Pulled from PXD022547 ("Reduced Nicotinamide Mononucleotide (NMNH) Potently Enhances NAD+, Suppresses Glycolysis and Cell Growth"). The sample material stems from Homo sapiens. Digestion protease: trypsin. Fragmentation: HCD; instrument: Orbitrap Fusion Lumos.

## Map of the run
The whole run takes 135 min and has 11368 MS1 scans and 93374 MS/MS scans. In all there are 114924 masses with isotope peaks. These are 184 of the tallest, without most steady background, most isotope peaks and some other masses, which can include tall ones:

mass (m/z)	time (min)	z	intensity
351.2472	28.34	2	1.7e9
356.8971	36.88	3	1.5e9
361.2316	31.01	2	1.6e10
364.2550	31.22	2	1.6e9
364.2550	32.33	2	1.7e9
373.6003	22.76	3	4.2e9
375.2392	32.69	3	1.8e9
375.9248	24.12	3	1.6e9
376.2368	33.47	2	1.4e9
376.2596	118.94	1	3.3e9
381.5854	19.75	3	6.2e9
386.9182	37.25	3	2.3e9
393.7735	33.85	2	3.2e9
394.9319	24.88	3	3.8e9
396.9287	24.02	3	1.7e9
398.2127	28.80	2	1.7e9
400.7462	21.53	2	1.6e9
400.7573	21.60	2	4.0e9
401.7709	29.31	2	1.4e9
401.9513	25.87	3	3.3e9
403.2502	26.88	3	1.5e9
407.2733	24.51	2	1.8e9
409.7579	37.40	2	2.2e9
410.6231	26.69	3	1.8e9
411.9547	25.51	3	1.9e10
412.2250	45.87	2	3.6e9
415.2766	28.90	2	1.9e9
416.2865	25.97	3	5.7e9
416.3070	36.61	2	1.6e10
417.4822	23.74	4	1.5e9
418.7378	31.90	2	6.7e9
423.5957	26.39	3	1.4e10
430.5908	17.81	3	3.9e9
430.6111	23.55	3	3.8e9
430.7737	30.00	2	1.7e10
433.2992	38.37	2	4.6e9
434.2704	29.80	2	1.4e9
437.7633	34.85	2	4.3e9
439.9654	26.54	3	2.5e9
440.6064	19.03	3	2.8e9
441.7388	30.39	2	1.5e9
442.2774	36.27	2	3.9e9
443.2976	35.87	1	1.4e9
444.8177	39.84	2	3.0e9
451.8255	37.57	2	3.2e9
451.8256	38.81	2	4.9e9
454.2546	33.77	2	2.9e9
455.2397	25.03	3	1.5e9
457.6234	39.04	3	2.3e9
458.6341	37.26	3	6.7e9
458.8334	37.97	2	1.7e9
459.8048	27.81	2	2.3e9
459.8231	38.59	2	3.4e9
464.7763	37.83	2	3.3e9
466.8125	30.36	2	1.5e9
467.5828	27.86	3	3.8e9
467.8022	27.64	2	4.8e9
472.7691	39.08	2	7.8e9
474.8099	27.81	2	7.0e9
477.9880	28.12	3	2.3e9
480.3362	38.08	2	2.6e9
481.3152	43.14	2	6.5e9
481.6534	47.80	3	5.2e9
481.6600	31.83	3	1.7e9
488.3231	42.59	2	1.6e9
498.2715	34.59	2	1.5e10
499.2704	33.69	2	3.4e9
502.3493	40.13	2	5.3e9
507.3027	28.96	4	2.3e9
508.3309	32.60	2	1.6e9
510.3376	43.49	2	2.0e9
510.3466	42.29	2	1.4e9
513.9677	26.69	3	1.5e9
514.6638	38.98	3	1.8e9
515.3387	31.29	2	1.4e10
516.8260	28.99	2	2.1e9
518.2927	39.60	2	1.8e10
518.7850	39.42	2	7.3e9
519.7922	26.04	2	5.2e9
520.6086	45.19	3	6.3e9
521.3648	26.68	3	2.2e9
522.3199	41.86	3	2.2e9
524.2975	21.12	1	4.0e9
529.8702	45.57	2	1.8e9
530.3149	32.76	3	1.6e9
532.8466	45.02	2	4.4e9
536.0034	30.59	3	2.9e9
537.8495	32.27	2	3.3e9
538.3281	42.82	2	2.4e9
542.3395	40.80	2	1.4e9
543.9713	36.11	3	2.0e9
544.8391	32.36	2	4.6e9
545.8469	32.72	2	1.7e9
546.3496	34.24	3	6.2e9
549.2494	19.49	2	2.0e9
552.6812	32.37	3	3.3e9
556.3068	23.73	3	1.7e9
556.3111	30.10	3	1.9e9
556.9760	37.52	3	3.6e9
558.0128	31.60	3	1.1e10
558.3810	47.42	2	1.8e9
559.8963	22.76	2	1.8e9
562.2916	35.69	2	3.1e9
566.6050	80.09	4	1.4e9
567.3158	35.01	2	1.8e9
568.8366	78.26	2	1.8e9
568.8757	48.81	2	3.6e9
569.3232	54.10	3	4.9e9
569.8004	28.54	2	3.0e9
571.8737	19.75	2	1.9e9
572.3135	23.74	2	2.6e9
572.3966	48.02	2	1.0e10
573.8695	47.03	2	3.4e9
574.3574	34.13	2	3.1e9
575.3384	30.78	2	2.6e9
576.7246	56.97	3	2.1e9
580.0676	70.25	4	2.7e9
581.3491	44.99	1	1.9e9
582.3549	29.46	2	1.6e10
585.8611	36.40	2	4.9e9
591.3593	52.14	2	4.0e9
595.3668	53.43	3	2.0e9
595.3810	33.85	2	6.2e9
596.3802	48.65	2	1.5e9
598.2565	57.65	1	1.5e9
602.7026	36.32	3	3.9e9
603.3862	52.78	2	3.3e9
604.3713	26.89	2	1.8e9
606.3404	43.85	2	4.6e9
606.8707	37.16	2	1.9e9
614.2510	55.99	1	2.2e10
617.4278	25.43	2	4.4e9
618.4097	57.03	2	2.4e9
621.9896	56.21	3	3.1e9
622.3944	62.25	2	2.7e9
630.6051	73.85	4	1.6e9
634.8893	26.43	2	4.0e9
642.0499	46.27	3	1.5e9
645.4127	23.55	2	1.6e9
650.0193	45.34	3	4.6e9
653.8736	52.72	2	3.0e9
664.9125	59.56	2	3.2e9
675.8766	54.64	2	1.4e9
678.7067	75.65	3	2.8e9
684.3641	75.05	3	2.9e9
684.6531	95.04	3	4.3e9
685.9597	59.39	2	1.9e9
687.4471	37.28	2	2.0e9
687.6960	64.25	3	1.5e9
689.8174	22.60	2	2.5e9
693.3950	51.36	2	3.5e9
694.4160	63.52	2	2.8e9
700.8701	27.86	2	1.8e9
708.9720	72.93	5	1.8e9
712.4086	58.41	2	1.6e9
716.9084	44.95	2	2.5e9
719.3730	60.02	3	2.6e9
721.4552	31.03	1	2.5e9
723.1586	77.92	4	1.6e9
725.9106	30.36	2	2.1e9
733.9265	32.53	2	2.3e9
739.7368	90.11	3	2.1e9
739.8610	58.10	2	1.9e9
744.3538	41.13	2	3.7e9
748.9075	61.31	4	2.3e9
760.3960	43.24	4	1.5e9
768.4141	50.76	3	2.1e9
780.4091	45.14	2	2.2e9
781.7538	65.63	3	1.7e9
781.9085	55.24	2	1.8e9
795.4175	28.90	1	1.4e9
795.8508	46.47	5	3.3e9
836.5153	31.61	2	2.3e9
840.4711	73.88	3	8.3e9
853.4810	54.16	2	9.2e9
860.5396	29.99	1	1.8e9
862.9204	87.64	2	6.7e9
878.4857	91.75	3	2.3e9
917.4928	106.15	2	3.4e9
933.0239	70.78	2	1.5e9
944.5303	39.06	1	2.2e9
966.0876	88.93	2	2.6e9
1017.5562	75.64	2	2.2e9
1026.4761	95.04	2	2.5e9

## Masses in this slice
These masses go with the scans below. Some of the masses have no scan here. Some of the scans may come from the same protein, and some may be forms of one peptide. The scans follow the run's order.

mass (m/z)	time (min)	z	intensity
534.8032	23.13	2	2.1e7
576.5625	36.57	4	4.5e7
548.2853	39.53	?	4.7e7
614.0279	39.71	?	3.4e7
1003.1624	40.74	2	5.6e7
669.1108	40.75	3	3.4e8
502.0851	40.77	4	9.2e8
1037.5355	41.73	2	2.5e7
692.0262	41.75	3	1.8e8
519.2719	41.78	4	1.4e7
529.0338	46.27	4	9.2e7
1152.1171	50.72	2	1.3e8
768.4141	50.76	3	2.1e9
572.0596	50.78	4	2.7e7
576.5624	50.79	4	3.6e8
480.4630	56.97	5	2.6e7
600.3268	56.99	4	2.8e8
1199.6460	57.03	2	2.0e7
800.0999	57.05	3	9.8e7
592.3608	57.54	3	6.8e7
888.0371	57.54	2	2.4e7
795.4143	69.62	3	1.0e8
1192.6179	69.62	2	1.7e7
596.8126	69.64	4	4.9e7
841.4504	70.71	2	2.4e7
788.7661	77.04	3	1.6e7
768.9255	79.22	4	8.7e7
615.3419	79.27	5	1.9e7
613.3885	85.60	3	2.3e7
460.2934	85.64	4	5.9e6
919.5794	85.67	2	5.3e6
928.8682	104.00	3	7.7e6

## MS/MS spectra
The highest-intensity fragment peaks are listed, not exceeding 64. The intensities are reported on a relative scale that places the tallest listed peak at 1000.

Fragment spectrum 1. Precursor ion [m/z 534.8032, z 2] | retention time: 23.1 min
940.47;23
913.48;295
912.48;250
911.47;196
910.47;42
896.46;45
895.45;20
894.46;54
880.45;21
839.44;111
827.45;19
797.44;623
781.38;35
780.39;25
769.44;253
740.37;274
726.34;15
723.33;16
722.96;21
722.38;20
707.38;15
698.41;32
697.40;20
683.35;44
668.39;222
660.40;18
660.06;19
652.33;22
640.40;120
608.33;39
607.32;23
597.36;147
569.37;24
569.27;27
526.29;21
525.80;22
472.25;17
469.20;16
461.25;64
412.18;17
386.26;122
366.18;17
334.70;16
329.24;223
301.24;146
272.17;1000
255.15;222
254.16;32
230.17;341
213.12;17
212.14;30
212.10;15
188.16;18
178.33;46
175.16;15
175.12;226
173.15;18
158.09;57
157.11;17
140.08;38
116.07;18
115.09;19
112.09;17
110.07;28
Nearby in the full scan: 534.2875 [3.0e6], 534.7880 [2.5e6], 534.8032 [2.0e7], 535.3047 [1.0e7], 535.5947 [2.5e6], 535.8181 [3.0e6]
Ion assignments:
y1: 175.12
y2: 272.17
y4: 472.25
y6: 683.35
y7: 740.37
b1: 329.24
b2: 386.26
b4: 597.36
b5: 668.39
b6: 797.44
y1-H2O: 157.11
y1-NH3: 158.09
y2-H2O: 254.16
y2-NH3: 255.15
y5-NH3: 569.27
a1: 301.24
a5: 640.40
a6: 769.44
p-H2O++: 525.80
p-NH3++: 526.29
internal PN: 212.10
internal PNAE: 412.18
imm R-NH3: 112.09
whole tag: 230.17
Proposed sequence: [TMT6plex]-VGPNAEPR
Probability correct: 99%
Protein: RAB11-binding protein RELCH (RELCH, Q9P260)

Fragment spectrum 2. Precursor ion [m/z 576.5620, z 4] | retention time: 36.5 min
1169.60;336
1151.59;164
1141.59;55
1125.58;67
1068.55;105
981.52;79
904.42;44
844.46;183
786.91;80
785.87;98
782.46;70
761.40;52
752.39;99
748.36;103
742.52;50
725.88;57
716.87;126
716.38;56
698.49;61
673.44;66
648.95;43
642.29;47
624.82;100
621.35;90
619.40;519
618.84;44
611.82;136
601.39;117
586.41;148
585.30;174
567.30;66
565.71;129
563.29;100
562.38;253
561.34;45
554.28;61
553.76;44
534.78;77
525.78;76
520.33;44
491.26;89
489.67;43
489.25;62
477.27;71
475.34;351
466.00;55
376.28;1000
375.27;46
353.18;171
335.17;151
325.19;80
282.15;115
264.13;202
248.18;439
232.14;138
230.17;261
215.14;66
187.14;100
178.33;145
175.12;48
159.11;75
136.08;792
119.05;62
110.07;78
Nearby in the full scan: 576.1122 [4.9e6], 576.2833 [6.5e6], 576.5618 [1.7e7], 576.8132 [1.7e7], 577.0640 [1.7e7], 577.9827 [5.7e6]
Ion assignments:
y1: 376.28
y2: 475.34
y3: 562.38
y4: 619.40
y5: 782.46
b6: 844.46
b7: 981.52
b7++: 491.26
b8: 1068.55
b8++: 534.78
b9: 1169.60
b9++: 585.30
b12++: 725.88
b13++: 761.40
y4-H2O: 601.39
b8-H2O++: 525.78
b9-H2O: 1151.59
b10-H2O++: 624.82
b12-H2O++: 716.87
b13-H2O++: 752.39
internal PPS-H2O: 264.13
internal PPS: 282.15
internal PPSA: 353.18
imm H: 110.07
imm Y: 136.08
whole tag: 230.17
Proposed sequence: [TMT6plex]-LSLEGDHSTPPSAYGSVK[TMT6plex]
Probability correct: 99%
Protein: Annexin A2 (ANXA2, P07355) (or a close relative)

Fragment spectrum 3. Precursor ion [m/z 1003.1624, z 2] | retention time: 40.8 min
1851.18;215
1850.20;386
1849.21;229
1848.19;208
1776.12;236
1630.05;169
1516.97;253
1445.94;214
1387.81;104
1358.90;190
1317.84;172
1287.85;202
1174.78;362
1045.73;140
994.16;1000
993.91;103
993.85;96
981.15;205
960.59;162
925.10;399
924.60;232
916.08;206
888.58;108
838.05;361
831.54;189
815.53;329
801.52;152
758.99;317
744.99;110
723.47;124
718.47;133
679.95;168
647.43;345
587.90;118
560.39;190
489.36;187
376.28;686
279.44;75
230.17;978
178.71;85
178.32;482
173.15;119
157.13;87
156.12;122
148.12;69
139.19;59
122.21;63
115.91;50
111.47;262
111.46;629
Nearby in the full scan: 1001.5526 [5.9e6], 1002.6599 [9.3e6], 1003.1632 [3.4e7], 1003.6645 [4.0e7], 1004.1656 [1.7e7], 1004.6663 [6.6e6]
Ion assignments:
y1: 376.28
y2: 489.36
y3: 560.39
y4: 647.43
y5: 718.47
y6: 831.54
y7: 960.59
y8: 1317.84
y9++: 838.05
b3: 1045.73
b4: 1174.78
b5: 1287.85
b6: 1358.90
b6++: 679.95
b7: 1445.94
b7++: 723.47
b8: 1516.97
b8++: 758.99
b9: 1630.05
b9++: 815.53
p-H2O++: 994.16
whole tag: 230.17
Proposed sequence: [TMT6plex]-TK[TMT6plex]K[TMT6plex]ELASALK[TMT6plex]
Probability correct: 99%
Protein: Annexin A2 (ANXA2, P07355) (or a close relative)

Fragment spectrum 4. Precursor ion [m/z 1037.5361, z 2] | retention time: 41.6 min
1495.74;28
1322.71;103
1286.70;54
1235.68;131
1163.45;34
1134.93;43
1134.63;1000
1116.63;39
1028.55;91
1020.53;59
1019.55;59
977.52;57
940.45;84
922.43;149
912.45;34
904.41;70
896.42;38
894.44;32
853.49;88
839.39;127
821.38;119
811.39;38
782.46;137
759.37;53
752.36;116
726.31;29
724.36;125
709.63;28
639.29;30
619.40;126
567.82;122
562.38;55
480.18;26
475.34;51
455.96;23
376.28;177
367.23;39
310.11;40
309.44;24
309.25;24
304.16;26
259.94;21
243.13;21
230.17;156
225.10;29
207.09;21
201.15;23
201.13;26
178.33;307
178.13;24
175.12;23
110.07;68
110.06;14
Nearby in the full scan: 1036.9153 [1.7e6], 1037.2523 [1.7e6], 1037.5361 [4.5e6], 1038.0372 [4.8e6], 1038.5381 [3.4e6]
Compared with scan 2, the neutral mass is about 229.16 Da lighter. The peaks in common include scan 2's y1, y2, y3, y4 and y5. Moved by the same mass: that scan's b7 to 752.36, b8 to 839.39, b9 to 940.45.
Ion assignments:
y1: 376.28
y2: 475.34
y3: 562.38
y4: 619.40
y5: 782.46
y6: 853.49
y9: 1134.63
y9++: 567.82
y10: 1235.68
y11: 1322.71
b2: 201.13
b7: 752.36
b8: 839.39
b9: 940.45
y9-H2O: 1116.63
b8-H2O: 821.38
b9-H2O: 922.43
a7: 724.36
p-H2O++: 1028.55
internal HS-H2O: 207.09
internal HS: 225.10
internal LE: 243.13
internal GDH: 310.11
imm H: 110.07
whole tag: 230.17
Proposed sequence: LSLEGDHSTPPSAYGSVK[TMT6plex]
Probability correct: 99%
Protein: Annexin A2 (ANXA2, P07355) (or a close relative)

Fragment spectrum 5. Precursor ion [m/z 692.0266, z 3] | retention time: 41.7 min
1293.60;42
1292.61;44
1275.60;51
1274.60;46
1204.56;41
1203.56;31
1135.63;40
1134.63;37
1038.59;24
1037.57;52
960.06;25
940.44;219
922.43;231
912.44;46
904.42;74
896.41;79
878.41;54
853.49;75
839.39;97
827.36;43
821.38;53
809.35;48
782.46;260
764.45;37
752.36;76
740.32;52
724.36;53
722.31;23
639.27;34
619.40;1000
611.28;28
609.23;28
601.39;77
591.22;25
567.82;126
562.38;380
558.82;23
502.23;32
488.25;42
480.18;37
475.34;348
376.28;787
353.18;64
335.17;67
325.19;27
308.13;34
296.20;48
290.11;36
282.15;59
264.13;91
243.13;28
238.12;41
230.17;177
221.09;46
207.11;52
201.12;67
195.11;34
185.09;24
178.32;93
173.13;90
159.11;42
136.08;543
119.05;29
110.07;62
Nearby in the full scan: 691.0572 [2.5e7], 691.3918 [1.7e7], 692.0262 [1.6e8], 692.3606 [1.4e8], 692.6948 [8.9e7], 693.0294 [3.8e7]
The same neutral mass as scan 4, at another charge and at about the same time. Shared peaks include that scan's y1, y2, y3, y4, y5, y6, y9 and y9++.
Ion assignments:
y1: 376.28
y2: 475.34
y3: 562.38
y4: 619.40
y5: 782.46
y6: 853.49
y8: 1037.57
y9: 1134.63
y9++: 567.82
b2: 201.12
b7: 752.36
b8: 839.39
b9: 940.44
b13: 1292.61
y4-H2O: 601.39
y5-H2O: 764.45
y9-H2O++: 558.82
b3-H2O: 296.20
b8-H2O: 821.38
b9-H2O: 922.43
b12-H2O: 1203.56
b13-H2O: 1274.60
a2: 173.13
a7: 724.36
a9: 912.44
internal PS: 185.09
internal PP: 195.11
internal YG: 221.09
internal LE: 243.13
internal PPS-H2O: 264.13
internal PPS: 282.15
internal PPSA: 353.18
imm H: 110.07
imm Y: 136.08
whole tag: 230.17
y9 isotope: 1135.63
b12-H2O isotope: 1204.56
b13-H2O isotope: 1275.60
Proposed sequence: LSLEGDHSTPPSAYGSVK[TMT6plex]
Probability correct: 99%
Protein: Annexin A2 (ANXA2, P07355) (or a close relative)

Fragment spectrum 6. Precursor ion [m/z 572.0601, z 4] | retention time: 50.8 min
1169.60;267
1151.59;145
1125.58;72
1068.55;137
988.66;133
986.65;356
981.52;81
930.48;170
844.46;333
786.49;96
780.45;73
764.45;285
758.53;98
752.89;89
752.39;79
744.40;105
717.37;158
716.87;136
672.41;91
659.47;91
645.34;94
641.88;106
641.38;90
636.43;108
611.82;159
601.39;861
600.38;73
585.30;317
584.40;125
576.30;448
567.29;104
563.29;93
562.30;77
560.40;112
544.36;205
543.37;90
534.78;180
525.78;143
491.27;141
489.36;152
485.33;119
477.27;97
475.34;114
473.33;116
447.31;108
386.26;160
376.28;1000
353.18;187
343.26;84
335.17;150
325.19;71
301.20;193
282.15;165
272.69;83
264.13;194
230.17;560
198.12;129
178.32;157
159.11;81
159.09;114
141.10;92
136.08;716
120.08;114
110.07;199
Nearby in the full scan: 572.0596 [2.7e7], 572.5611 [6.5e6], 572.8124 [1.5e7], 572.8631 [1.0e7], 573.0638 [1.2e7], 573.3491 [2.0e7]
Relative to scan 2, the neutral mass is about 18.01 Da lighter. The peaks in common include scan 2's b7, b7++, b8, b8++, b9, b9++, y1 and y2. Moved by the same mass: scan 2's y3 to 544.36, y4 to 601.39, y5 to 764.45.
Ion assignments:
y1: 376.28
y2: 475.34
y3: 544.36
y3++: 272.69
y4: 601.39
y4++: 301.20
y5: 764.45
b1: 343.26
b3: 543.37
b4: 672.41
b6: 844.46
b7: 981.52
b7++: 491.27
b8: 1068.55
b8++: 534.78
b9: 1169.60
b9++: 585.30
b8-H2O++: 525.78
b9-H2O: 1151.59
b9-H2O++: 576.30
b12-H2O++: 716.87
b13-H2O++: 752.39
internal PPS-H2O: 264.13
internal PPS: 282.15
internal PPSA: 353.18
imm H: 110.07
imm Y: 136.08
whole tag: 230.17
b12-H2O++ isotope: 717.37
b13-H2O++ isotope: 752.89
Proposed sequence: [TMT6plex]-LSLEGDHSTPPSAYGS[Dehydrated]VK[TMT6plex]
Probability correct: 90%
Protein: Annexin A2 (ANXA2, P07355) (or a close relative)

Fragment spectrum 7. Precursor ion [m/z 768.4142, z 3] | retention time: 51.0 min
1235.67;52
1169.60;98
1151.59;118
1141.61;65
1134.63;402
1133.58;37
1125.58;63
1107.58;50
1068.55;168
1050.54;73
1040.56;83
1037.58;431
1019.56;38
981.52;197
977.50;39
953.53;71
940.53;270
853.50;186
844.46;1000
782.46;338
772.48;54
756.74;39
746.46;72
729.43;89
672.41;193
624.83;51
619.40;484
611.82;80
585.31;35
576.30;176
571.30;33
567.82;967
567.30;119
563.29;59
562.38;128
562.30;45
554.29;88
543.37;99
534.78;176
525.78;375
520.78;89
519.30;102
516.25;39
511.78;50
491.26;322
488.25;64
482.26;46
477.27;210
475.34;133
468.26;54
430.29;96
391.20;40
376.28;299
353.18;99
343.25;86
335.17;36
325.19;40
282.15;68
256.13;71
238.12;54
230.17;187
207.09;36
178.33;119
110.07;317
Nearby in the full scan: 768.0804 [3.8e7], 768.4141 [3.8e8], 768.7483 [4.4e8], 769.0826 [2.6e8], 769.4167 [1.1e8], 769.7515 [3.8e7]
Same neutral mass as scan 2, in a different charge state, but 15 min later. Recurring here: scan 2's b8++, b9, b9++, y1, y2, y3, y4 and y5.
Ion assignments:
y1: 376.28
y2: 475.34
y3: 562.38
y4: 619.40
y5: 782.46
y6: 853.50
y7: 940.53
y8: 1037.58
y8++: 519.30
y9: 1134.63
y9++: 567.82
b1: 343.25
b2: 430.29
b3: 543.37
b4: 672.41
b5: 729.43
b6: 844.46
b7: 981.52
b7++: 491.26
b8: 1068.55
b8++: 534.78
b9: 1169.60
b9++: 585.31
b7-H2O++: 482.26
b8-H2O: 1050.54
b8-H2O++: 525.78
b9-H2O: 1151.59
b9-H2O++: 576.30
b10-H2O++: 624.83
a7: 953.53
a8: 1040.56
a9: 1141.61
internal PSA-H2O: 238.12
internal PSA: 256.13
internal PPS: 282.15
internal PPSA: 353.18
internal PPSAY: 516.25
imm H: 110.07
whole tag: 230.17
Proposed sequence: [TMT6plex]-LSLEGDHSTPPSAYGSVK[TMT6plex]
Probability correct: 99%
Protein: Annexin A2 (ANXA2, P07355) (or a close relative)

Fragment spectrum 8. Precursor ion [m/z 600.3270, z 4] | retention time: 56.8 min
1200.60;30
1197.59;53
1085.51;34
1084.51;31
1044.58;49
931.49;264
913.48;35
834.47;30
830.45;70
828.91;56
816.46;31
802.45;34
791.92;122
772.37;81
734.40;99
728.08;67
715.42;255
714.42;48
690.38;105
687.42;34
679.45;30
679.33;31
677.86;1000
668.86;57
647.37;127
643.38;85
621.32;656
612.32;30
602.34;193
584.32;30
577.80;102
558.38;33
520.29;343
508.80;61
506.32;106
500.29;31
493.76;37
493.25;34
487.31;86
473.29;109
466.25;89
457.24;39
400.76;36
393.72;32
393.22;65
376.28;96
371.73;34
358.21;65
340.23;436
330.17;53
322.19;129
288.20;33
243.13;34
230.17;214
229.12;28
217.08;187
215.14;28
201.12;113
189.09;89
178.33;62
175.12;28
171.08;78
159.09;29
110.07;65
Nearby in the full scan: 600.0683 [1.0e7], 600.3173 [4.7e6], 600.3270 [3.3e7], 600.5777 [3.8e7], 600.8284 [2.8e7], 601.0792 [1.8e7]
Ion assignments:
y1: 376.28
y3: 679.45
y3++: 340.23
y7++: 520.29
y8++: 577.80
y9++: 621.32
y10++: 677.86
y11++: 734.40
y12++: 791.92
y13+++: 647.37
y14+++: 690.38
y15+++: 728.08
b2: 217.08
b3: 330.17
b5: 816.46
b6: 931.49
b6++: 466.25
b7: 1044.58
y5-NH3: 834.47
y9-H2O++: 612.32
y10-H2O++: 668.86
b6-H2O: 913.48
b6-H2O++: 457.24
a2: 189.09
internal IS: 201.12
internal LE-CO: 215.14
internal DL: 229.12
internal LE: 243.13
internal K[TMT6plex]D: 473.29
internal EK[TMT6plex]: 487.31
internal EK[TMT6plex]D-H2O: 584.32
internal EK[TMT6plex]D: 602.34
internal DLEK[TMT6plex]: 715.42
whole tag: 230.17
Proposed sequence: TDLEK[TMT6plex]DIISDTSGDFRK[TMT6plex]
Probability correct: 99%
Protein: Annexin A2 (ANXA2, P07355) (or a close relative)

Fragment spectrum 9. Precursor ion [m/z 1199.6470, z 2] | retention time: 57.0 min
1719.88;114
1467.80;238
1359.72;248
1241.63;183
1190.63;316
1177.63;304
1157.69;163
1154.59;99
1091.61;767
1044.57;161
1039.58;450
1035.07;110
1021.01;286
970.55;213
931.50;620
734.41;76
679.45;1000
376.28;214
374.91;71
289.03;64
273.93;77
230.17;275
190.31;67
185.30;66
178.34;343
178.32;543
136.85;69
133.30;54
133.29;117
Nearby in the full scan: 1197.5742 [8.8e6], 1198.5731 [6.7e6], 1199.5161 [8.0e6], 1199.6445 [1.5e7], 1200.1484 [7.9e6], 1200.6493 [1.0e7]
The same neutral mass as scan 8, in a different charge state and at about the same time. The peaks in common include scan 8's b6, b7, y1, y3 and y11++.
Ion assignments:
y1: 376.28
y3: 679.45
y7: 1039.58
y8: 1154.59
y9: 1241.63
y11: 1467.80
y11++: 734.41
y13++: 970.55
y14++: 1035.07
y15++: 1091.61
b6: 931.50
b7: 1044.57
b10: 1359.72
p-H2O++: 1190.63
whole tag: 230.17
Proposed sequence: TDLEK[TMT6plex]DIISDTSGDFRK[TMT6plex]
Probability correct: 99%
Protein: Annexin A2 (ANXA2, P07355) (or a close relative)

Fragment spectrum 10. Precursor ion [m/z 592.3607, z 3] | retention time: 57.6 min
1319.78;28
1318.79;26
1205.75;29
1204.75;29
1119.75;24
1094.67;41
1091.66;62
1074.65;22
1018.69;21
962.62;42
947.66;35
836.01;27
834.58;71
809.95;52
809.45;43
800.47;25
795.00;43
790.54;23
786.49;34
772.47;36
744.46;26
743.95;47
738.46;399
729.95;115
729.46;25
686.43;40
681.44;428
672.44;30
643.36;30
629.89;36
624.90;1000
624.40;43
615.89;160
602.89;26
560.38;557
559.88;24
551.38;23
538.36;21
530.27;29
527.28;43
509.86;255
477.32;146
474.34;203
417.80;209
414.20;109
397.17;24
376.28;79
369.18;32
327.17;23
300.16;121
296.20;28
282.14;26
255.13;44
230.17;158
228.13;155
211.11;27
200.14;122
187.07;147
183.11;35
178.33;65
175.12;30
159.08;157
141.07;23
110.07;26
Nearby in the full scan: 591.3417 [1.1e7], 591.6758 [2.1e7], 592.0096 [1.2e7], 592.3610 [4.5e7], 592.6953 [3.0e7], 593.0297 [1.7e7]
Ion assignments:
y1: 376.28
y2: 477.32
y3: 834.58
y3++: 417.80
y4: 947.66
y4++: 474.34
y5: 1018.69
y5++: 509.86
y6: 1119.75
y6++: 560.38
y7++: 624.90
y8++: 681.44
y9++: 738.46
y10++: 795.00
b2: 187.07
b3: 300.16
b4: 414.20
b5: 527.28
y6-H2O++: 551.38
y7-H2O++: 615.89
y8-H2O++: 672.44
y9-H2O++: 729.46
y9-NH3++: 729.95
y10-NH3++: 786.49
b3-H2O: 282.14
b4-NH3: 397.17
a2: 159.08
internal LN-CO: 200.14
internal LN: 228.13
whole tag: 230.17
Proposed sequence: DALNIETAIK[TMT6plex]TK[TMT6plex]
Probability correct: 99%
Protein: Annexin A2 (ANXA2, P07355) (or a close relative)

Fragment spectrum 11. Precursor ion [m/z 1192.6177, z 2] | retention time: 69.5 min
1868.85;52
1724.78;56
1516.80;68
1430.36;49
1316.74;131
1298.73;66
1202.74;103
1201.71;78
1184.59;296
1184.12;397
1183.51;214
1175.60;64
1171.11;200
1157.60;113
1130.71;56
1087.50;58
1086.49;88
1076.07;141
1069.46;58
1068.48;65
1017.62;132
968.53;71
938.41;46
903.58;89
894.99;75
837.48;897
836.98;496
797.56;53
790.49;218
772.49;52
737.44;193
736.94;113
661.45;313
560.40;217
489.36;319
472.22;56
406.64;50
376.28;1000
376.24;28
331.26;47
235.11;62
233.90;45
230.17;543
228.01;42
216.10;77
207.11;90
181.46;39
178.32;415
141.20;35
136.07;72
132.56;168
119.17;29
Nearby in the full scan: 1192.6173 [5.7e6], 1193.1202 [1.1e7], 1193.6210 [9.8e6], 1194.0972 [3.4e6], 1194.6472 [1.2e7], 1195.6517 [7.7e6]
Ion assignments:
y1: 376.28
y2: 489.36
y3: 560.40
y4: 661.45
y5: 790.49
y6: 903.58
y7: 1017.62
y8: 1130.71
y11++: 736.94
y13++: 836.98
b2: 235.11
b9: 1068.48
b10: 1183.51
a2: 207.11
p-NH3++: 1184.12
internal TN: 216.10
internal DAER: 472.22
imm Y: 136.07
whole tag: 230.17
y11++ isotope: 737.44
y13++ isotope: 837.48
Proposed sequence: AYTNFDAERDALNIETAIK[TMT6plex]
Probability correct: 99%
Protein: Annexin A2 (ANXA2, P07355) (or a close relative)

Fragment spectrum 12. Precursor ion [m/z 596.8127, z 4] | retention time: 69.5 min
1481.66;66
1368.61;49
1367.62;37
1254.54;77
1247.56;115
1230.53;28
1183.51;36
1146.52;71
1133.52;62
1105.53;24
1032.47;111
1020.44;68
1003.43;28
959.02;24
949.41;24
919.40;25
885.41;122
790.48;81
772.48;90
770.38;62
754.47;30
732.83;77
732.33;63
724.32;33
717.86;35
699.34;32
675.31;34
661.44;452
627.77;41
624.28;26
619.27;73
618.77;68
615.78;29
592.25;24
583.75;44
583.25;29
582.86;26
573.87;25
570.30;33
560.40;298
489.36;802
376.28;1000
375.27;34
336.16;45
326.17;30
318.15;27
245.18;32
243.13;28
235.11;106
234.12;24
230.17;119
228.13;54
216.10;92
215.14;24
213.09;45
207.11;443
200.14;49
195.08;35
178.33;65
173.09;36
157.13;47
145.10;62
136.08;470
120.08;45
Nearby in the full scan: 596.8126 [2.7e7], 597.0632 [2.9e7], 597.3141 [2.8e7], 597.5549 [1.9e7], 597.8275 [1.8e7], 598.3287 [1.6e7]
The same neutral mass as scan 11, at another charge and at about the same time. Recurring here: scan 11's b2, b10, y1, y2, y3, y4 and y5.
Ion assignments:
y1: 376.28
y2: 489.36
y2++: 245.18
y3: 560.40
y4: 661.44
y5: 790.48
b2: 235.11
b3: 336.16
b10: 1183.51
b10++: 592.25
b11: 1254.54
b11++: 627.77
b12: 1367.62
b13: 1481.66
y5-H2O: 772.48
y15-H2O++: 959.02
b3-H2O: 318.15
b10-H2O++: 583.25
b10-NH3++: 583.75
b11-H2O++: 618.77
b12-H2O++: 675.31
b13-H2O++: 732.33
b13-NH3++: 732.83
a2: 207.11
internal TA-CO: 145.10
internal TA: 173.09
internal LN-CO: 200.14
internal IE-CO: 215.14
internal TN: 216.10
internal LN: 228.13
internal IE: 243.13
imm F: 120.08
imm Y: 136.08
whole tag: 230.17
b11-H2O++ isotope: 619.27
b12 isotope: 1368.61
Proposed sequence: AYTNFDAERDALNIETAIK[TMT6plex]
Probability correct: 99%
Protein: Annexin A2 (ANXA2, P07355) (or a close relative)

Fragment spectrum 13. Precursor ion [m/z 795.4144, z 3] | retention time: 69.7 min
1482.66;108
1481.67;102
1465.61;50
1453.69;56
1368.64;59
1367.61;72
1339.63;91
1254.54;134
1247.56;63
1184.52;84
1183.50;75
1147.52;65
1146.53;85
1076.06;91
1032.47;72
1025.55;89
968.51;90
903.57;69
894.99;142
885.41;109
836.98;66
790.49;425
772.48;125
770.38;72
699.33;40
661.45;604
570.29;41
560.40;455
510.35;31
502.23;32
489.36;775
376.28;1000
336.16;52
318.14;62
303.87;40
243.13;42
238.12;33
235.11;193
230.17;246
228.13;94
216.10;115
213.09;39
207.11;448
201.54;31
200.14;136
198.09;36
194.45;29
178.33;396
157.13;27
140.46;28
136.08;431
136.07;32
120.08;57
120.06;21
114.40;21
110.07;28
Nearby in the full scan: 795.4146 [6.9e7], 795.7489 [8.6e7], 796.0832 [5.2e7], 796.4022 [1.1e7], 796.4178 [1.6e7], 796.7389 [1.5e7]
The same neutral mass as scan 12, in a different charge state and at about the same time. The peaks in common include that scan's b10, b11, b13, y1, y2, y3, y4 and y5.
Ion assignments:
y1: 376.28
y2: 489.36
y3: 560.40
y4: 661.45
y5: 790.49
y6: 903.57
y13++: 836.98
b2: 235.11
b3: 336.16
b10: 1183.50
b11: 1254.54
b13: 1481.67
y5-H2O: 772.48
b3-H2O: 318.14
a2: 207.11
internal TN-H2O: 198.09
internal LN-CO: 200.14
internal TN: 216.10
internal LN: 228.13
internal IE: 243.13
imm F: 120.08
imm Y: 136.08
whole tag: 230.17
b13 isotope: 1482.66
Proposed sequence: AYTNFDAERDALNIETAIK[TMT6plex]
Probability correct: 99%
Protein: Annexin A2 (ANXA2, P07355) (or a close relative)

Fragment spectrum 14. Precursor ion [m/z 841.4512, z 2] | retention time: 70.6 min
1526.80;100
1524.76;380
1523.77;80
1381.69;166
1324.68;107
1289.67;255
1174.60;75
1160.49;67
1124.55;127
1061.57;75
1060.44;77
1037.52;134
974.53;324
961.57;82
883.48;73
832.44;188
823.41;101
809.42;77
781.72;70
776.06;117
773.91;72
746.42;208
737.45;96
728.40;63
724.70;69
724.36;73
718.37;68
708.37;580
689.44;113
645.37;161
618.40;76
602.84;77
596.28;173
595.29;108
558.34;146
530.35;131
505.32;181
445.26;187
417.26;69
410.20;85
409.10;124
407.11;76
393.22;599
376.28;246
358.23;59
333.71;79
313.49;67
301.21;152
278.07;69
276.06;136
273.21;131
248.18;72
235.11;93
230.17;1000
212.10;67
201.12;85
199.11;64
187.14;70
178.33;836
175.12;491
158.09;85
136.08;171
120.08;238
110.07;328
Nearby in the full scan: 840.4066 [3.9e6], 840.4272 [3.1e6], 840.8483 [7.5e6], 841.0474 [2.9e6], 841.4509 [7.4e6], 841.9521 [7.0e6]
Ion assignments:
y1: 175.12
y3: 393.22
y6: 708.37
y7: 823.41
y9: 1037.52
y10: 1124.55
y12: 1324.68
y13: 1381.69
b1: 301.21
b2: 358.23
b3: 445.26
b4: 558.34
b5: 645.37
b6: 746.42
b8: 974.53
b9: 1061.57
b11: 1289.67
y1-NH3: 158.09
a1: 273.21
a3: 417.26
a4: 530.35
p-H2O++: 832.44
internal SI: 201.12
imm F: 120.08
whole tag: 230.17
Proposed sequence: [TMT6plex]-AGSISTLDSLDFAR
Probability correct: 99%
Protein: RAB11-binding protein RELCH (RELCH, Q9P260)

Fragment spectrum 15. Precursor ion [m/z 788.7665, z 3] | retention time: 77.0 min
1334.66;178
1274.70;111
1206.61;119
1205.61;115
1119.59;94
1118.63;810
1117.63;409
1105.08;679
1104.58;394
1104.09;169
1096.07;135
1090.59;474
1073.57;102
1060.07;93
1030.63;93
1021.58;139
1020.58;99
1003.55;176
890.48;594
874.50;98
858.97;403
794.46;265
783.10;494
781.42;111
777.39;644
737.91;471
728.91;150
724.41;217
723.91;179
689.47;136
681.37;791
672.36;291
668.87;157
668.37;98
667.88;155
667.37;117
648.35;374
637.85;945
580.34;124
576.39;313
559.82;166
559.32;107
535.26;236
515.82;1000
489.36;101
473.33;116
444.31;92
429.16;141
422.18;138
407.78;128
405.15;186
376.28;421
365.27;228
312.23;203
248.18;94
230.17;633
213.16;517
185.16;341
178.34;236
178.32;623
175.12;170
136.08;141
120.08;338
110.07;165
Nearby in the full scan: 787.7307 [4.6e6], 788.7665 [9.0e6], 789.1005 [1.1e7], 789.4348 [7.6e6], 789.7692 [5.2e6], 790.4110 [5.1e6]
Ion assignments:
y1: 175.12
y3: 422.18
y4: 535.26
y5: 648.35
y6: 777.39
y7: 890.48
y8: 1003.55
y9: 1090.59
y10: 1205.61
y11: 1334.66
b4++: 407.78
b6: 1030.63
b6++: 515.82
b7++: 580.34
b8: 1274.70
b8++: 637.85
b9++: 681.37
b10++: 737.91
b11++: 794.46
b12++: 858.97
y3-NH3: 405.15
y9-NH3: 1073.57
b9-H2O++: 672.36
b10-H2O++: 728.91
whole tag: 230.17
y10 isotope: 1206.61
Proposed sequence: [TMT6plex]-K[TMT6plex]GLGTDEDSLIEIIC[Carbamidomethyl]SR
Probability correct: 99%
Protein: Annexin A2 (ANXA2, P07355) (or a close relative)

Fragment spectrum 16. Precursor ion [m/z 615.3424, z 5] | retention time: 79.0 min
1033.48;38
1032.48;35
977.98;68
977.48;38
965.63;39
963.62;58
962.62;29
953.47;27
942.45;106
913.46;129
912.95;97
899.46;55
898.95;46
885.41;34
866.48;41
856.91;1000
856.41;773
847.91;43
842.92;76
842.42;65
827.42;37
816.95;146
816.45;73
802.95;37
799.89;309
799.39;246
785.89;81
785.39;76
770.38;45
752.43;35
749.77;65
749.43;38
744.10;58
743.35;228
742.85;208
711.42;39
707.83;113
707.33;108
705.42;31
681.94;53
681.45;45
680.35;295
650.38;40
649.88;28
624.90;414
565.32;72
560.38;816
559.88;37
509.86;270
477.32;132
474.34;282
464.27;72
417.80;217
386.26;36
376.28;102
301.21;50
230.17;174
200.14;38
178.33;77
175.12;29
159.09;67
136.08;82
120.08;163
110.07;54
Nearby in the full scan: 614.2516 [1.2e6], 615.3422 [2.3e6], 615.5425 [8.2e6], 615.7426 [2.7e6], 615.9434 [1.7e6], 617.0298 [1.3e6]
Against scan 10, this peptide measures about 1297.62 Da heavier. Shared peaks include scan 10's y1, y2, y3++, y4++, y5++, y6++, y7++ and y8++.
Ion assignments:
y1: 376.28
y2: 477.32
y3++: 417.80
y4++: 474.34
y5++: 509.86
y6++: 560.38
y7++: 624.90
y8++: 681.45
y16+++: 749.43
b1: 301.21
b2: 464.27
b3: 565.32
b4: 680.35
b5: 827.42
b6: 942.45
b10++: 707.33
b11++: 742.85
b12++: 799.39
b13++: 856.41
b14++: 912.95
b15++: 977.48
b13-NH3++: 847.91
imm F: 120.08
imm Y: 136.08
whole tag: 230.17
b10++ isotope: 707.83
b11++ isotope: 743.35
y16+++ isotope: 749.77
b12++ isotope: 799.89
b13++ isotope: 856.91
b14++ isotope: 913.46
b15++ isotope: 977.98
Proposed sequence: [TMT6plex]-AYTN[Deamidated]FDAERDALNIETAIK[TMT6plex]TK[TMT6plex]
Probability correct: 99%
Protein: Annexin A2 (ANXA2, P07355) (or a close relative)

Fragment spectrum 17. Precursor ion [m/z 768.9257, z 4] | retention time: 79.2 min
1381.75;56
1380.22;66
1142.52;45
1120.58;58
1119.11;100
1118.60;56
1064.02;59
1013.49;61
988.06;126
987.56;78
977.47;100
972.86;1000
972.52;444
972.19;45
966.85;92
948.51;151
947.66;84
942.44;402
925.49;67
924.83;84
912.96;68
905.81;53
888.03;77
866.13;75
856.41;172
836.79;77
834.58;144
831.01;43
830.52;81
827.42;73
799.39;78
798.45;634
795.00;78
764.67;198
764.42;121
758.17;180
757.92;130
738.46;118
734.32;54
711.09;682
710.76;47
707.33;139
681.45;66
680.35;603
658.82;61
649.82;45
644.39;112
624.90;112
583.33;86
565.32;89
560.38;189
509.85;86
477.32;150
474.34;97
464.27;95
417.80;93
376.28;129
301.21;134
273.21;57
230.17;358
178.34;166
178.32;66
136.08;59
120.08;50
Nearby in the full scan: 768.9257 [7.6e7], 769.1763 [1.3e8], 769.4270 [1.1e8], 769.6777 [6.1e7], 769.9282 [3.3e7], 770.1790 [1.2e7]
Same neutral mass as scan 16, at another charge and at about the same time. Recurring here: that scan's y1, y2, y3++, y4++, y5++, y6++, y7++ and y8++.
Ion assignments:
y1: 376.28
y2: 477.32
y3: 834.58
y3++: 417.80
y4: 947.66
y4++: 474.34
y5++: 509.85
y6++: 560.38
y7++: 624.90
y8++: 681.45
y9++: 738.46
y10++: 795.00
y11++: 830.52
y12++: 888.03
y13+++: 644.39
y15+++: 711.09
y17+++: 798.45
y18+++: 836.79
y20+++: 924.83
b1: 301.21
b2: 464.27
b3: 565.32
b4: 680.35
b5: 827.42
b6: 942.44
b8: 1142.52
b9++: 649.82
b10++: 707.33
b12++: 799.39
b13++: 856.41
b14++: 912.96
b15++: 977.47
b19+++: 866.13
a1: 273.21
p-H2O++++: 764.42
p-NH3++++: 764.67
imm F: 120.08
imm Y: 136.08
whole tag: 230.17
Proposed sequence: [TMT6plex]-AYTN[Deamidated]FDAERDALNIETAIK[TMT6plex]TK[TMT6plex]
Probability correct: 99%
Protein: Annexin A2 (ANXA2, P07355) (or a close relative)

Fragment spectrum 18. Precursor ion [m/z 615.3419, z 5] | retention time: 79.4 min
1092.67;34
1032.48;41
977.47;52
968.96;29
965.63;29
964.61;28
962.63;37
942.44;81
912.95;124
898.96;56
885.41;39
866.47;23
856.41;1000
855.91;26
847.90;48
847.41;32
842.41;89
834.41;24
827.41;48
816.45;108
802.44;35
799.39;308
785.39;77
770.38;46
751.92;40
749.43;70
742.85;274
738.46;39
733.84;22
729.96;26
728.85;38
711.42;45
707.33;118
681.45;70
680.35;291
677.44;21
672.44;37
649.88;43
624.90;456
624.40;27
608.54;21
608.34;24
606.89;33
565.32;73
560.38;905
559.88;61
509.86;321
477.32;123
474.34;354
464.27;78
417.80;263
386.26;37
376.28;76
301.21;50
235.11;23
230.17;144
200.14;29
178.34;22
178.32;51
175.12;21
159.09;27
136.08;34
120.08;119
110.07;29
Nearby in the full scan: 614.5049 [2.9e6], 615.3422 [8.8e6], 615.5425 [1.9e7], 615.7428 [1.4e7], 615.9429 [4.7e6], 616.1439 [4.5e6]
The same neutral mass as scan 17, in a different charge state and at about the same time. The peaks in common include scan 17's y2, y3++, y4++, y5++, y6++, y7++, y8++ and y9++.
Ion assignments:
y1: 376.28
y2: 477.32
y3++: 417.80
y4++: 474.34
y5++: 509.86
y6++: 560.38
y7++: 624.90
y8++: 681.45
y9++: 738.46
y16+++: 749.43
b1: 301.21
b2: 464.27
b3: 565.32
b4: 680.35
b5: 827.41
b6: 942.44
b10++: 707.33
b11++: 742.85
b12++: 799.39
b13++: 856.41
b14++: 912.95
b15++: 977.47
y8-H2O++: 672.44
b11-H2O++: 733.84
b13-H2O++: 847.41
b13-NH3++: 847.90
b15-NH3++: 968.96
imm F: 120.08
imm Y: 136.08
whole tag: 230.17
Proposed sequence: [TMT6plex]-AYTN[Deamidated]FDAERDALNIETAIK[TMT6plex]TK[TMT6plex]
Probability correct: 99%
Protein: Annexin A2 (ANXA2, P07355) (or a close relative)

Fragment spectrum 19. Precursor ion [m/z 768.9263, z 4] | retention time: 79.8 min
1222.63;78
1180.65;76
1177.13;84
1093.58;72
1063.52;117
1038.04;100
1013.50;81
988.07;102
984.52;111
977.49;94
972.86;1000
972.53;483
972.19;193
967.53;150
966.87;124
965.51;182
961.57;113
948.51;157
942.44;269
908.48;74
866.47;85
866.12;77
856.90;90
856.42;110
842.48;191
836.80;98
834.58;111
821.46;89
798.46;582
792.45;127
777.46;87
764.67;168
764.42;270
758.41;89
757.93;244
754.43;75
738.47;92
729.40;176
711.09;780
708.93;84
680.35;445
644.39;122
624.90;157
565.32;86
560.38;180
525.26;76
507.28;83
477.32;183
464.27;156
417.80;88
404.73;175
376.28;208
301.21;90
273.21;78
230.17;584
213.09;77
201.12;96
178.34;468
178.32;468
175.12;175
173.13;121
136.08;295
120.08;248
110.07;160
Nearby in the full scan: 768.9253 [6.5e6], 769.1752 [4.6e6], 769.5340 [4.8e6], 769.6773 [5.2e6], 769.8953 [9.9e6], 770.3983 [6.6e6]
The same neutral mass as scan 16, in a different charge state. Shared peaks include that scan's b6, b13++, b15++, y1, y2, y3++, y6++ and y7++.
Ion assignments:
y1: 376.28
y2: 477.32
y3: 834.58
y3++: 417.80
y6++: 560.38
y7++: 624.90
y9++: 738.47
y13+++: 644.39
y15+++: 711.09
y17+++: 798.46
y18+++: 836.80
b1: 301.21
b2: 464.27
b3: 565.32
b4: 680.35
b6: 942.44
b13++: 856.42
b15++: 977.49
b17++: 1063.52
b19+++: 866.12
a1: 273.21
p-H2O++++: 764.42
p-NH3++++: 764.67
imm F: 120.08
imm Y: 136.08
whole tag: 230.17
Proposed sequence: [TMT6plex]-AYTN[Deamidated]FDAERDALNIETAIK[TMT6plex]TK[TMT6plex]
Probability correct: 99%
Protein: Annexin A2 (ANXA2, P07355) (or a close relative)

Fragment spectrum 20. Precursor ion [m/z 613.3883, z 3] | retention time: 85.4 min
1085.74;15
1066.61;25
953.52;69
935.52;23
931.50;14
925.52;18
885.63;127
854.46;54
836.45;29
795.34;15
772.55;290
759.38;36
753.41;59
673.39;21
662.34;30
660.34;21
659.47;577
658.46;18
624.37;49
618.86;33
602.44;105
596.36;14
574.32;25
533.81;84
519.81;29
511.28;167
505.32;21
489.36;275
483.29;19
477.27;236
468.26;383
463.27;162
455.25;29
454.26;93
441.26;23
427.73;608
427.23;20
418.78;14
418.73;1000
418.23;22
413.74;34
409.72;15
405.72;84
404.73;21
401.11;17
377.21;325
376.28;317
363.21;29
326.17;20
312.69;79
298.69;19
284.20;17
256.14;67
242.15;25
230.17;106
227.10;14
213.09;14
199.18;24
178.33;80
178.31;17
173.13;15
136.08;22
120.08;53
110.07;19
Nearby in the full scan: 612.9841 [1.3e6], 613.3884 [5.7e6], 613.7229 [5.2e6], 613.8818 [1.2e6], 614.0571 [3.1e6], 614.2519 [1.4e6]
Ion assignments:
y1: 376.28
y2: 489.36
y3: 602.44
y4: 659.47
y5: 772.55
y6: 885.63
y8: 1085.74
b3: 511.28
b3++: 256.14
b4: 624.37
b4++: 312.69
b5: 753.41
b5++: 377.21
b6: 854.46
b6++: 427.73
b7: 953.52
b7++: 477.27
b8: 1066.61
b8++: 533.81
b10++: 618.86
b6-H2O: 836.45
b6-H2O++: 418.73
b7-H2O: 935.52
b7-H2O++: 468.26
a3: 483.29
internal ILG: 284.20
imm H: 110.07
whole tag: 230.17
Proposed sequence: [TMT6plex]-SGHLETVILGLLK[TMT6plex]
Probability correct: 99%
Protein: Annexin A2 (ANXA2, P07355) (or a close relative)

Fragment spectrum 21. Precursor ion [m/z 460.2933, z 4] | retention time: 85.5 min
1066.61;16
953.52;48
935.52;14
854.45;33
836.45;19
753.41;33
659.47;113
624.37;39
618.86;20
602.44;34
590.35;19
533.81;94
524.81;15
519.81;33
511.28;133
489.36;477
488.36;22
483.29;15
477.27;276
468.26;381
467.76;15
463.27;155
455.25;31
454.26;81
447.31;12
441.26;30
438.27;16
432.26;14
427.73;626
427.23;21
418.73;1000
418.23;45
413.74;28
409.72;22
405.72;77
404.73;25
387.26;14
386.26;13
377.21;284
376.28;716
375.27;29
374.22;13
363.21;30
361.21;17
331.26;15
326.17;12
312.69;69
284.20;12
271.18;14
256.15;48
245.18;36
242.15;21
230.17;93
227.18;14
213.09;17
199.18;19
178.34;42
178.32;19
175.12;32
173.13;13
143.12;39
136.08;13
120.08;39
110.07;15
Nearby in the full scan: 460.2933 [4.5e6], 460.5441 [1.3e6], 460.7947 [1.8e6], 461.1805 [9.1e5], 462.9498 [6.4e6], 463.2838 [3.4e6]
The same neutral mass as scan 20, at another charge and at about the same time. Shared peaks include scan 20's b7++, b8, b8++, b10++, y1, y2, y3 and y4.
Ion assignments:
y1: 376.28
y2: 489.36
y2++: 245.18
y3: 602.44
y4: 659.47
b2: 374.22
b3: 511.28
b3++: 256.15
b4: 624.37
b4++: 312.69
b5: 753.41
b5++: 377.21
b6: 854.45
b6++: 427.73
b7: 953.52
b7++: 477.27
b8: 1066.61
b8++: 533.81
b9++: 590.35
b10++: 618.86
b6-H2O: 836.45
b6-H2O++: 418.73
b7-H2O: 935.52
b7-H2O++: 468.26
b8-H2O++: 524.81
a3: 483.29
internal IL-CO: 199.18
internal IL: 227.18
internal ILG: 284.20
imm H: 110.07
whole tag: 230.17
Proposed sequence: [TMT6plex]-SGHLETVILGLLK[TMT6plex]
Probability correct: 99%
Protein: Annexin A2 (ANXA2, P07355) (or a close relative)

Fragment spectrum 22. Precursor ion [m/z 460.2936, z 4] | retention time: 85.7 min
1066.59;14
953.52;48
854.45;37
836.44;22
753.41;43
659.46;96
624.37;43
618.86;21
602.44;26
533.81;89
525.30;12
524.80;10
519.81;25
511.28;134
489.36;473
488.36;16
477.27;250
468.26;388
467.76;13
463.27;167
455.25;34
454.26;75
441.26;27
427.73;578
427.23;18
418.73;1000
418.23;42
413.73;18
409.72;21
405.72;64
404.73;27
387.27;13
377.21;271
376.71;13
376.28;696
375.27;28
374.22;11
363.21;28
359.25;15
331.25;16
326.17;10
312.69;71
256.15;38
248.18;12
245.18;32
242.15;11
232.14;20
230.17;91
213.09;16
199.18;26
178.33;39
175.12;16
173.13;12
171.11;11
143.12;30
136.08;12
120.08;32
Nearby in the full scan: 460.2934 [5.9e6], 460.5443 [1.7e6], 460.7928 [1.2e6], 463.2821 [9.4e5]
Same precursor as scan 21 and at about the same time. Shared peaks include scan 21's b7++, b8++, b10++, y1, y2, y2++, y3 and y4.
Ion assignments:
y1: 376.28
y2: 489.36
y2++: 245.18
y3: 602.44
y4: 659.46
b2: 374.22
b3: 511.28
b3++: 256.15
b4: 624.37
b4++: 312.69
b5: 753.41
b5++: 377.21
b6: 854.45
b6++: 427.73
b7: 953.52
b7++: 477.27
b8++: 533.81
b10++: 618.86
y1-NH3: 359.25
b6-H2O: 836.44
b6-H2O++: 418.73
b7-H2O++: 468.26
b8-H2O++: 524.80
internal LG-CO: 143.12
internal LG: 171.11
whole tag: 230.17
b8-H2O++ isotope: 525.30
Proposed sequence: [TMT6plex]-SGHLETVILGLLK[TMT6plex]
Probability correct: 99%
Protein: Annexin A2 (ANXA2, P07355) (or a close relative)

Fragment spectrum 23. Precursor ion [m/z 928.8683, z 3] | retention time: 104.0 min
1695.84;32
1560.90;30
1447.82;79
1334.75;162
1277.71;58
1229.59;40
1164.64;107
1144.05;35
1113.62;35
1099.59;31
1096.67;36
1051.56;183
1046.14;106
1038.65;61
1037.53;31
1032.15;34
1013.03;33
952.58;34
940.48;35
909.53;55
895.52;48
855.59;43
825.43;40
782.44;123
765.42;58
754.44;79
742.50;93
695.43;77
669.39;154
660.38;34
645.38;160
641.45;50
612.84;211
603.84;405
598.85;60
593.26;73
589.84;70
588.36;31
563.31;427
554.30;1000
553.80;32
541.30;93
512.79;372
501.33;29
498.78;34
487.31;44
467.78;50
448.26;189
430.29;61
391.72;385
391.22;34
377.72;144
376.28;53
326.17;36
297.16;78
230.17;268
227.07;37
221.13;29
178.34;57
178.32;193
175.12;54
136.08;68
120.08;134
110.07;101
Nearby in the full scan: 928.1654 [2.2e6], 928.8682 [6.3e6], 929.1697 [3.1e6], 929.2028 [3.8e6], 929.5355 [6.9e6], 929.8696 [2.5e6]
Ion assignments:
y5: 593.26
y7: 1051.56
y8: 1164.64
y9: 1277.71
y10: 1334.75
y11: 1447.82
y12: 1560.90
b3: 501.33
b4: 588.36
b5: 645.38
b6: 782.44
b6++: 391.72
b7: 895.52
b7++: 448.26
b8++: 512.79
b9++: 563.31
b10++: 612.84
b11++: 669.39
b13++: 754.44
b16++: 1046.14
b17++: 1096.67
b9-H2O++: 554.30
b10-H2O++: 603.84
b11-H2O++: 660.38
internal PAQ: 297.16
internal GLLK[TMT6plex]: 641.45
imm H: 110.07
imm Y: 136.08
whole tag: 230.17
Proposed sequence: [TMT6plex]-SALSGHLETVILGLLK[TMT6plex]TPAQYD
Probability correct: 98%
Protein: Annexin A2 (ANXA2, P07355) (or a close relative)

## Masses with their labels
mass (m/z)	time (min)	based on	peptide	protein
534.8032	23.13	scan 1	[TMT6plex]-VGPNAEPR	RELCH
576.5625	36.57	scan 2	[TMT6plex]-LSLEGDHSTPPSAYGSVK[TMT6plex]	ANXA2 (or a close relative)
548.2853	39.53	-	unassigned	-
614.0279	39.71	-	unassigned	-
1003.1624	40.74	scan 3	[TMT6plex]-TK[TMT6plex]K[TMT6plex]ELASALK[TMT6plex]	ANXA2 (or a close relative)
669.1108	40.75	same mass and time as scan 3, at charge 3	[TMT6plex]-TK[TMT6plex]K[TMT6plex]ELASALK[TMT6plex]	ANXA2 (or a close relative)
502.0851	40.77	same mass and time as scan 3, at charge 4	[TMT6plex]-TK[TMT6plex]K[TMT6plex]ELASALK[TMT6plex]	ANXA2 (or a close relative)
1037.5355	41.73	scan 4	LSLEGDHSTPPSAYGSVK[TMT6plex]	ANXA2 (or a close relative)
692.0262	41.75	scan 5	LSLEGDHSTPPSAYGSVK[TMT6plex]	ANXA2 (or a close relative)
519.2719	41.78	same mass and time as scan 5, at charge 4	LSLEGDHSTPPSAYGSVK[TMT6plex]	ANXA2 (or a close relative)
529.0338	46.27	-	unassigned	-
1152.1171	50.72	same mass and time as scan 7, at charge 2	[TMT6plex]-LSLEGDHSTPPSAYGSVK[TMT6plex]	ANXA2 (or a close relative)
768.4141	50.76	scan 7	[TMT6plex]-LSLEGDHSTPPSAYGSVK[TMT6plex]	ANXA2 (or a close relative)
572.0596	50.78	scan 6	[TMT6plex]-LSLEGDHSTPPSAYGS[Dehydrated]VK[TMT6plex]	ANXA2 (or a close relative)
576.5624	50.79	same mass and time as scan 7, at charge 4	[TMT6plex]-LSLEGDHSTPPSAYGSVK[TMT6plex]	ANXA2 (or a close relative)
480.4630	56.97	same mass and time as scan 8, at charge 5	TDLEK[TMT6plex]DIISDTSGDFRK[TMT6plex]	ANXA2 (or a close relative)
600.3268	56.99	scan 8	TDLEK[TMT6plex]DIISDTSGDFRK[TMT6plex]	ANXA2 (or a close relative)
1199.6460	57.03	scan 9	TDLEK[TMT6plex]DIISDTSGDFRK[TMT6plex]	ANXA2 (or a close relative)
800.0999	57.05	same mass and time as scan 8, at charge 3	TDLEK[TMT6plex]DIISDTSGDFRK[TMT6plex]	ANXA2 (or a close relative)
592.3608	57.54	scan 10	DALNIETAIK[TMT6plex]TK[TMT6plex]	ANXA2 (or a close relative)
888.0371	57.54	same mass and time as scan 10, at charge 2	DALNIETAIK[TMT6plex]TK[TMT6plex]	ANXA2 (or a close relative)
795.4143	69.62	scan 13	AYTNFDAERDALNIETAIK[TMT6plex]	ANXA2 (or a close relative)
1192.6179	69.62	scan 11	AYTNFDAERDALNIETAIK[TMT6plex]	ANXA2 (or a close relative)
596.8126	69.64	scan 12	AYTNFDAERDALNIETAIK[TMT6plex]	ANXA2 (or a close relative)
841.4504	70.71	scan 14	[TMT6plex]-AGSISTLDSLDFAR	RELCH
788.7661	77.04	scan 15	[TMT6plex]-K[TMT6plex]GLGTDEDSLIEIIC[Carbamidomethyl]SR	ANXA2 (or a close relative)
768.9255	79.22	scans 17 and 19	[TMT6plex]-AYTN[Deamidated]FDAERDALNIETAIK[TMT6plex]TK[TMT6plex]	ANXA2 (or a close relative)
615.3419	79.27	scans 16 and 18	[TMT6plex]-AYTN[Deamidated]FDAERDALNIETAIK[TMT6plex]TK[TMT6plex]	ANXA2 (or a close relative)
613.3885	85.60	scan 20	[TMT6plex]-SGHLETVILGLLK[TMT6plex]	ANXA2 (or a close relative)
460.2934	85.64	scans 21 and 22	[TMT6plex]-SGHLETVILGLLK[TMT6plex]	ANXA2 (or a close relative)
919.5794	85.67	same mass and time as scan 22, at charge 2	[TMT6plex]-SGHLETVILGLLK[TMT6plex]	ANXA2 (or a close relative)
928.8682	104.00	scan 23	[TMT6plex]-SALSGHLETVILGLLK[TMT6plex]TPAQYD	ANXA2 (or a close relative)

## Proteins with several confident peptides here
- Scans 1 and 14: 2 peptides of RAB11-binding protein RELCH (RELCH, Q9P260). These scans cover residues 178-191 and 1073-1080 of its 1216 residues.
- Scans 2, 3, 4, 5, 6, 7, 8, 9, 10, 11, 12, 13, 15, 16, 17, 18, 19, 20, 21, 22 and 23: 9 peptides of Annexin A2 (ANXA2, P07355). These scans cover residues 11-49, 79-110, 119-135 and 153-169 of its 339 residues. Each could also come from a close relative.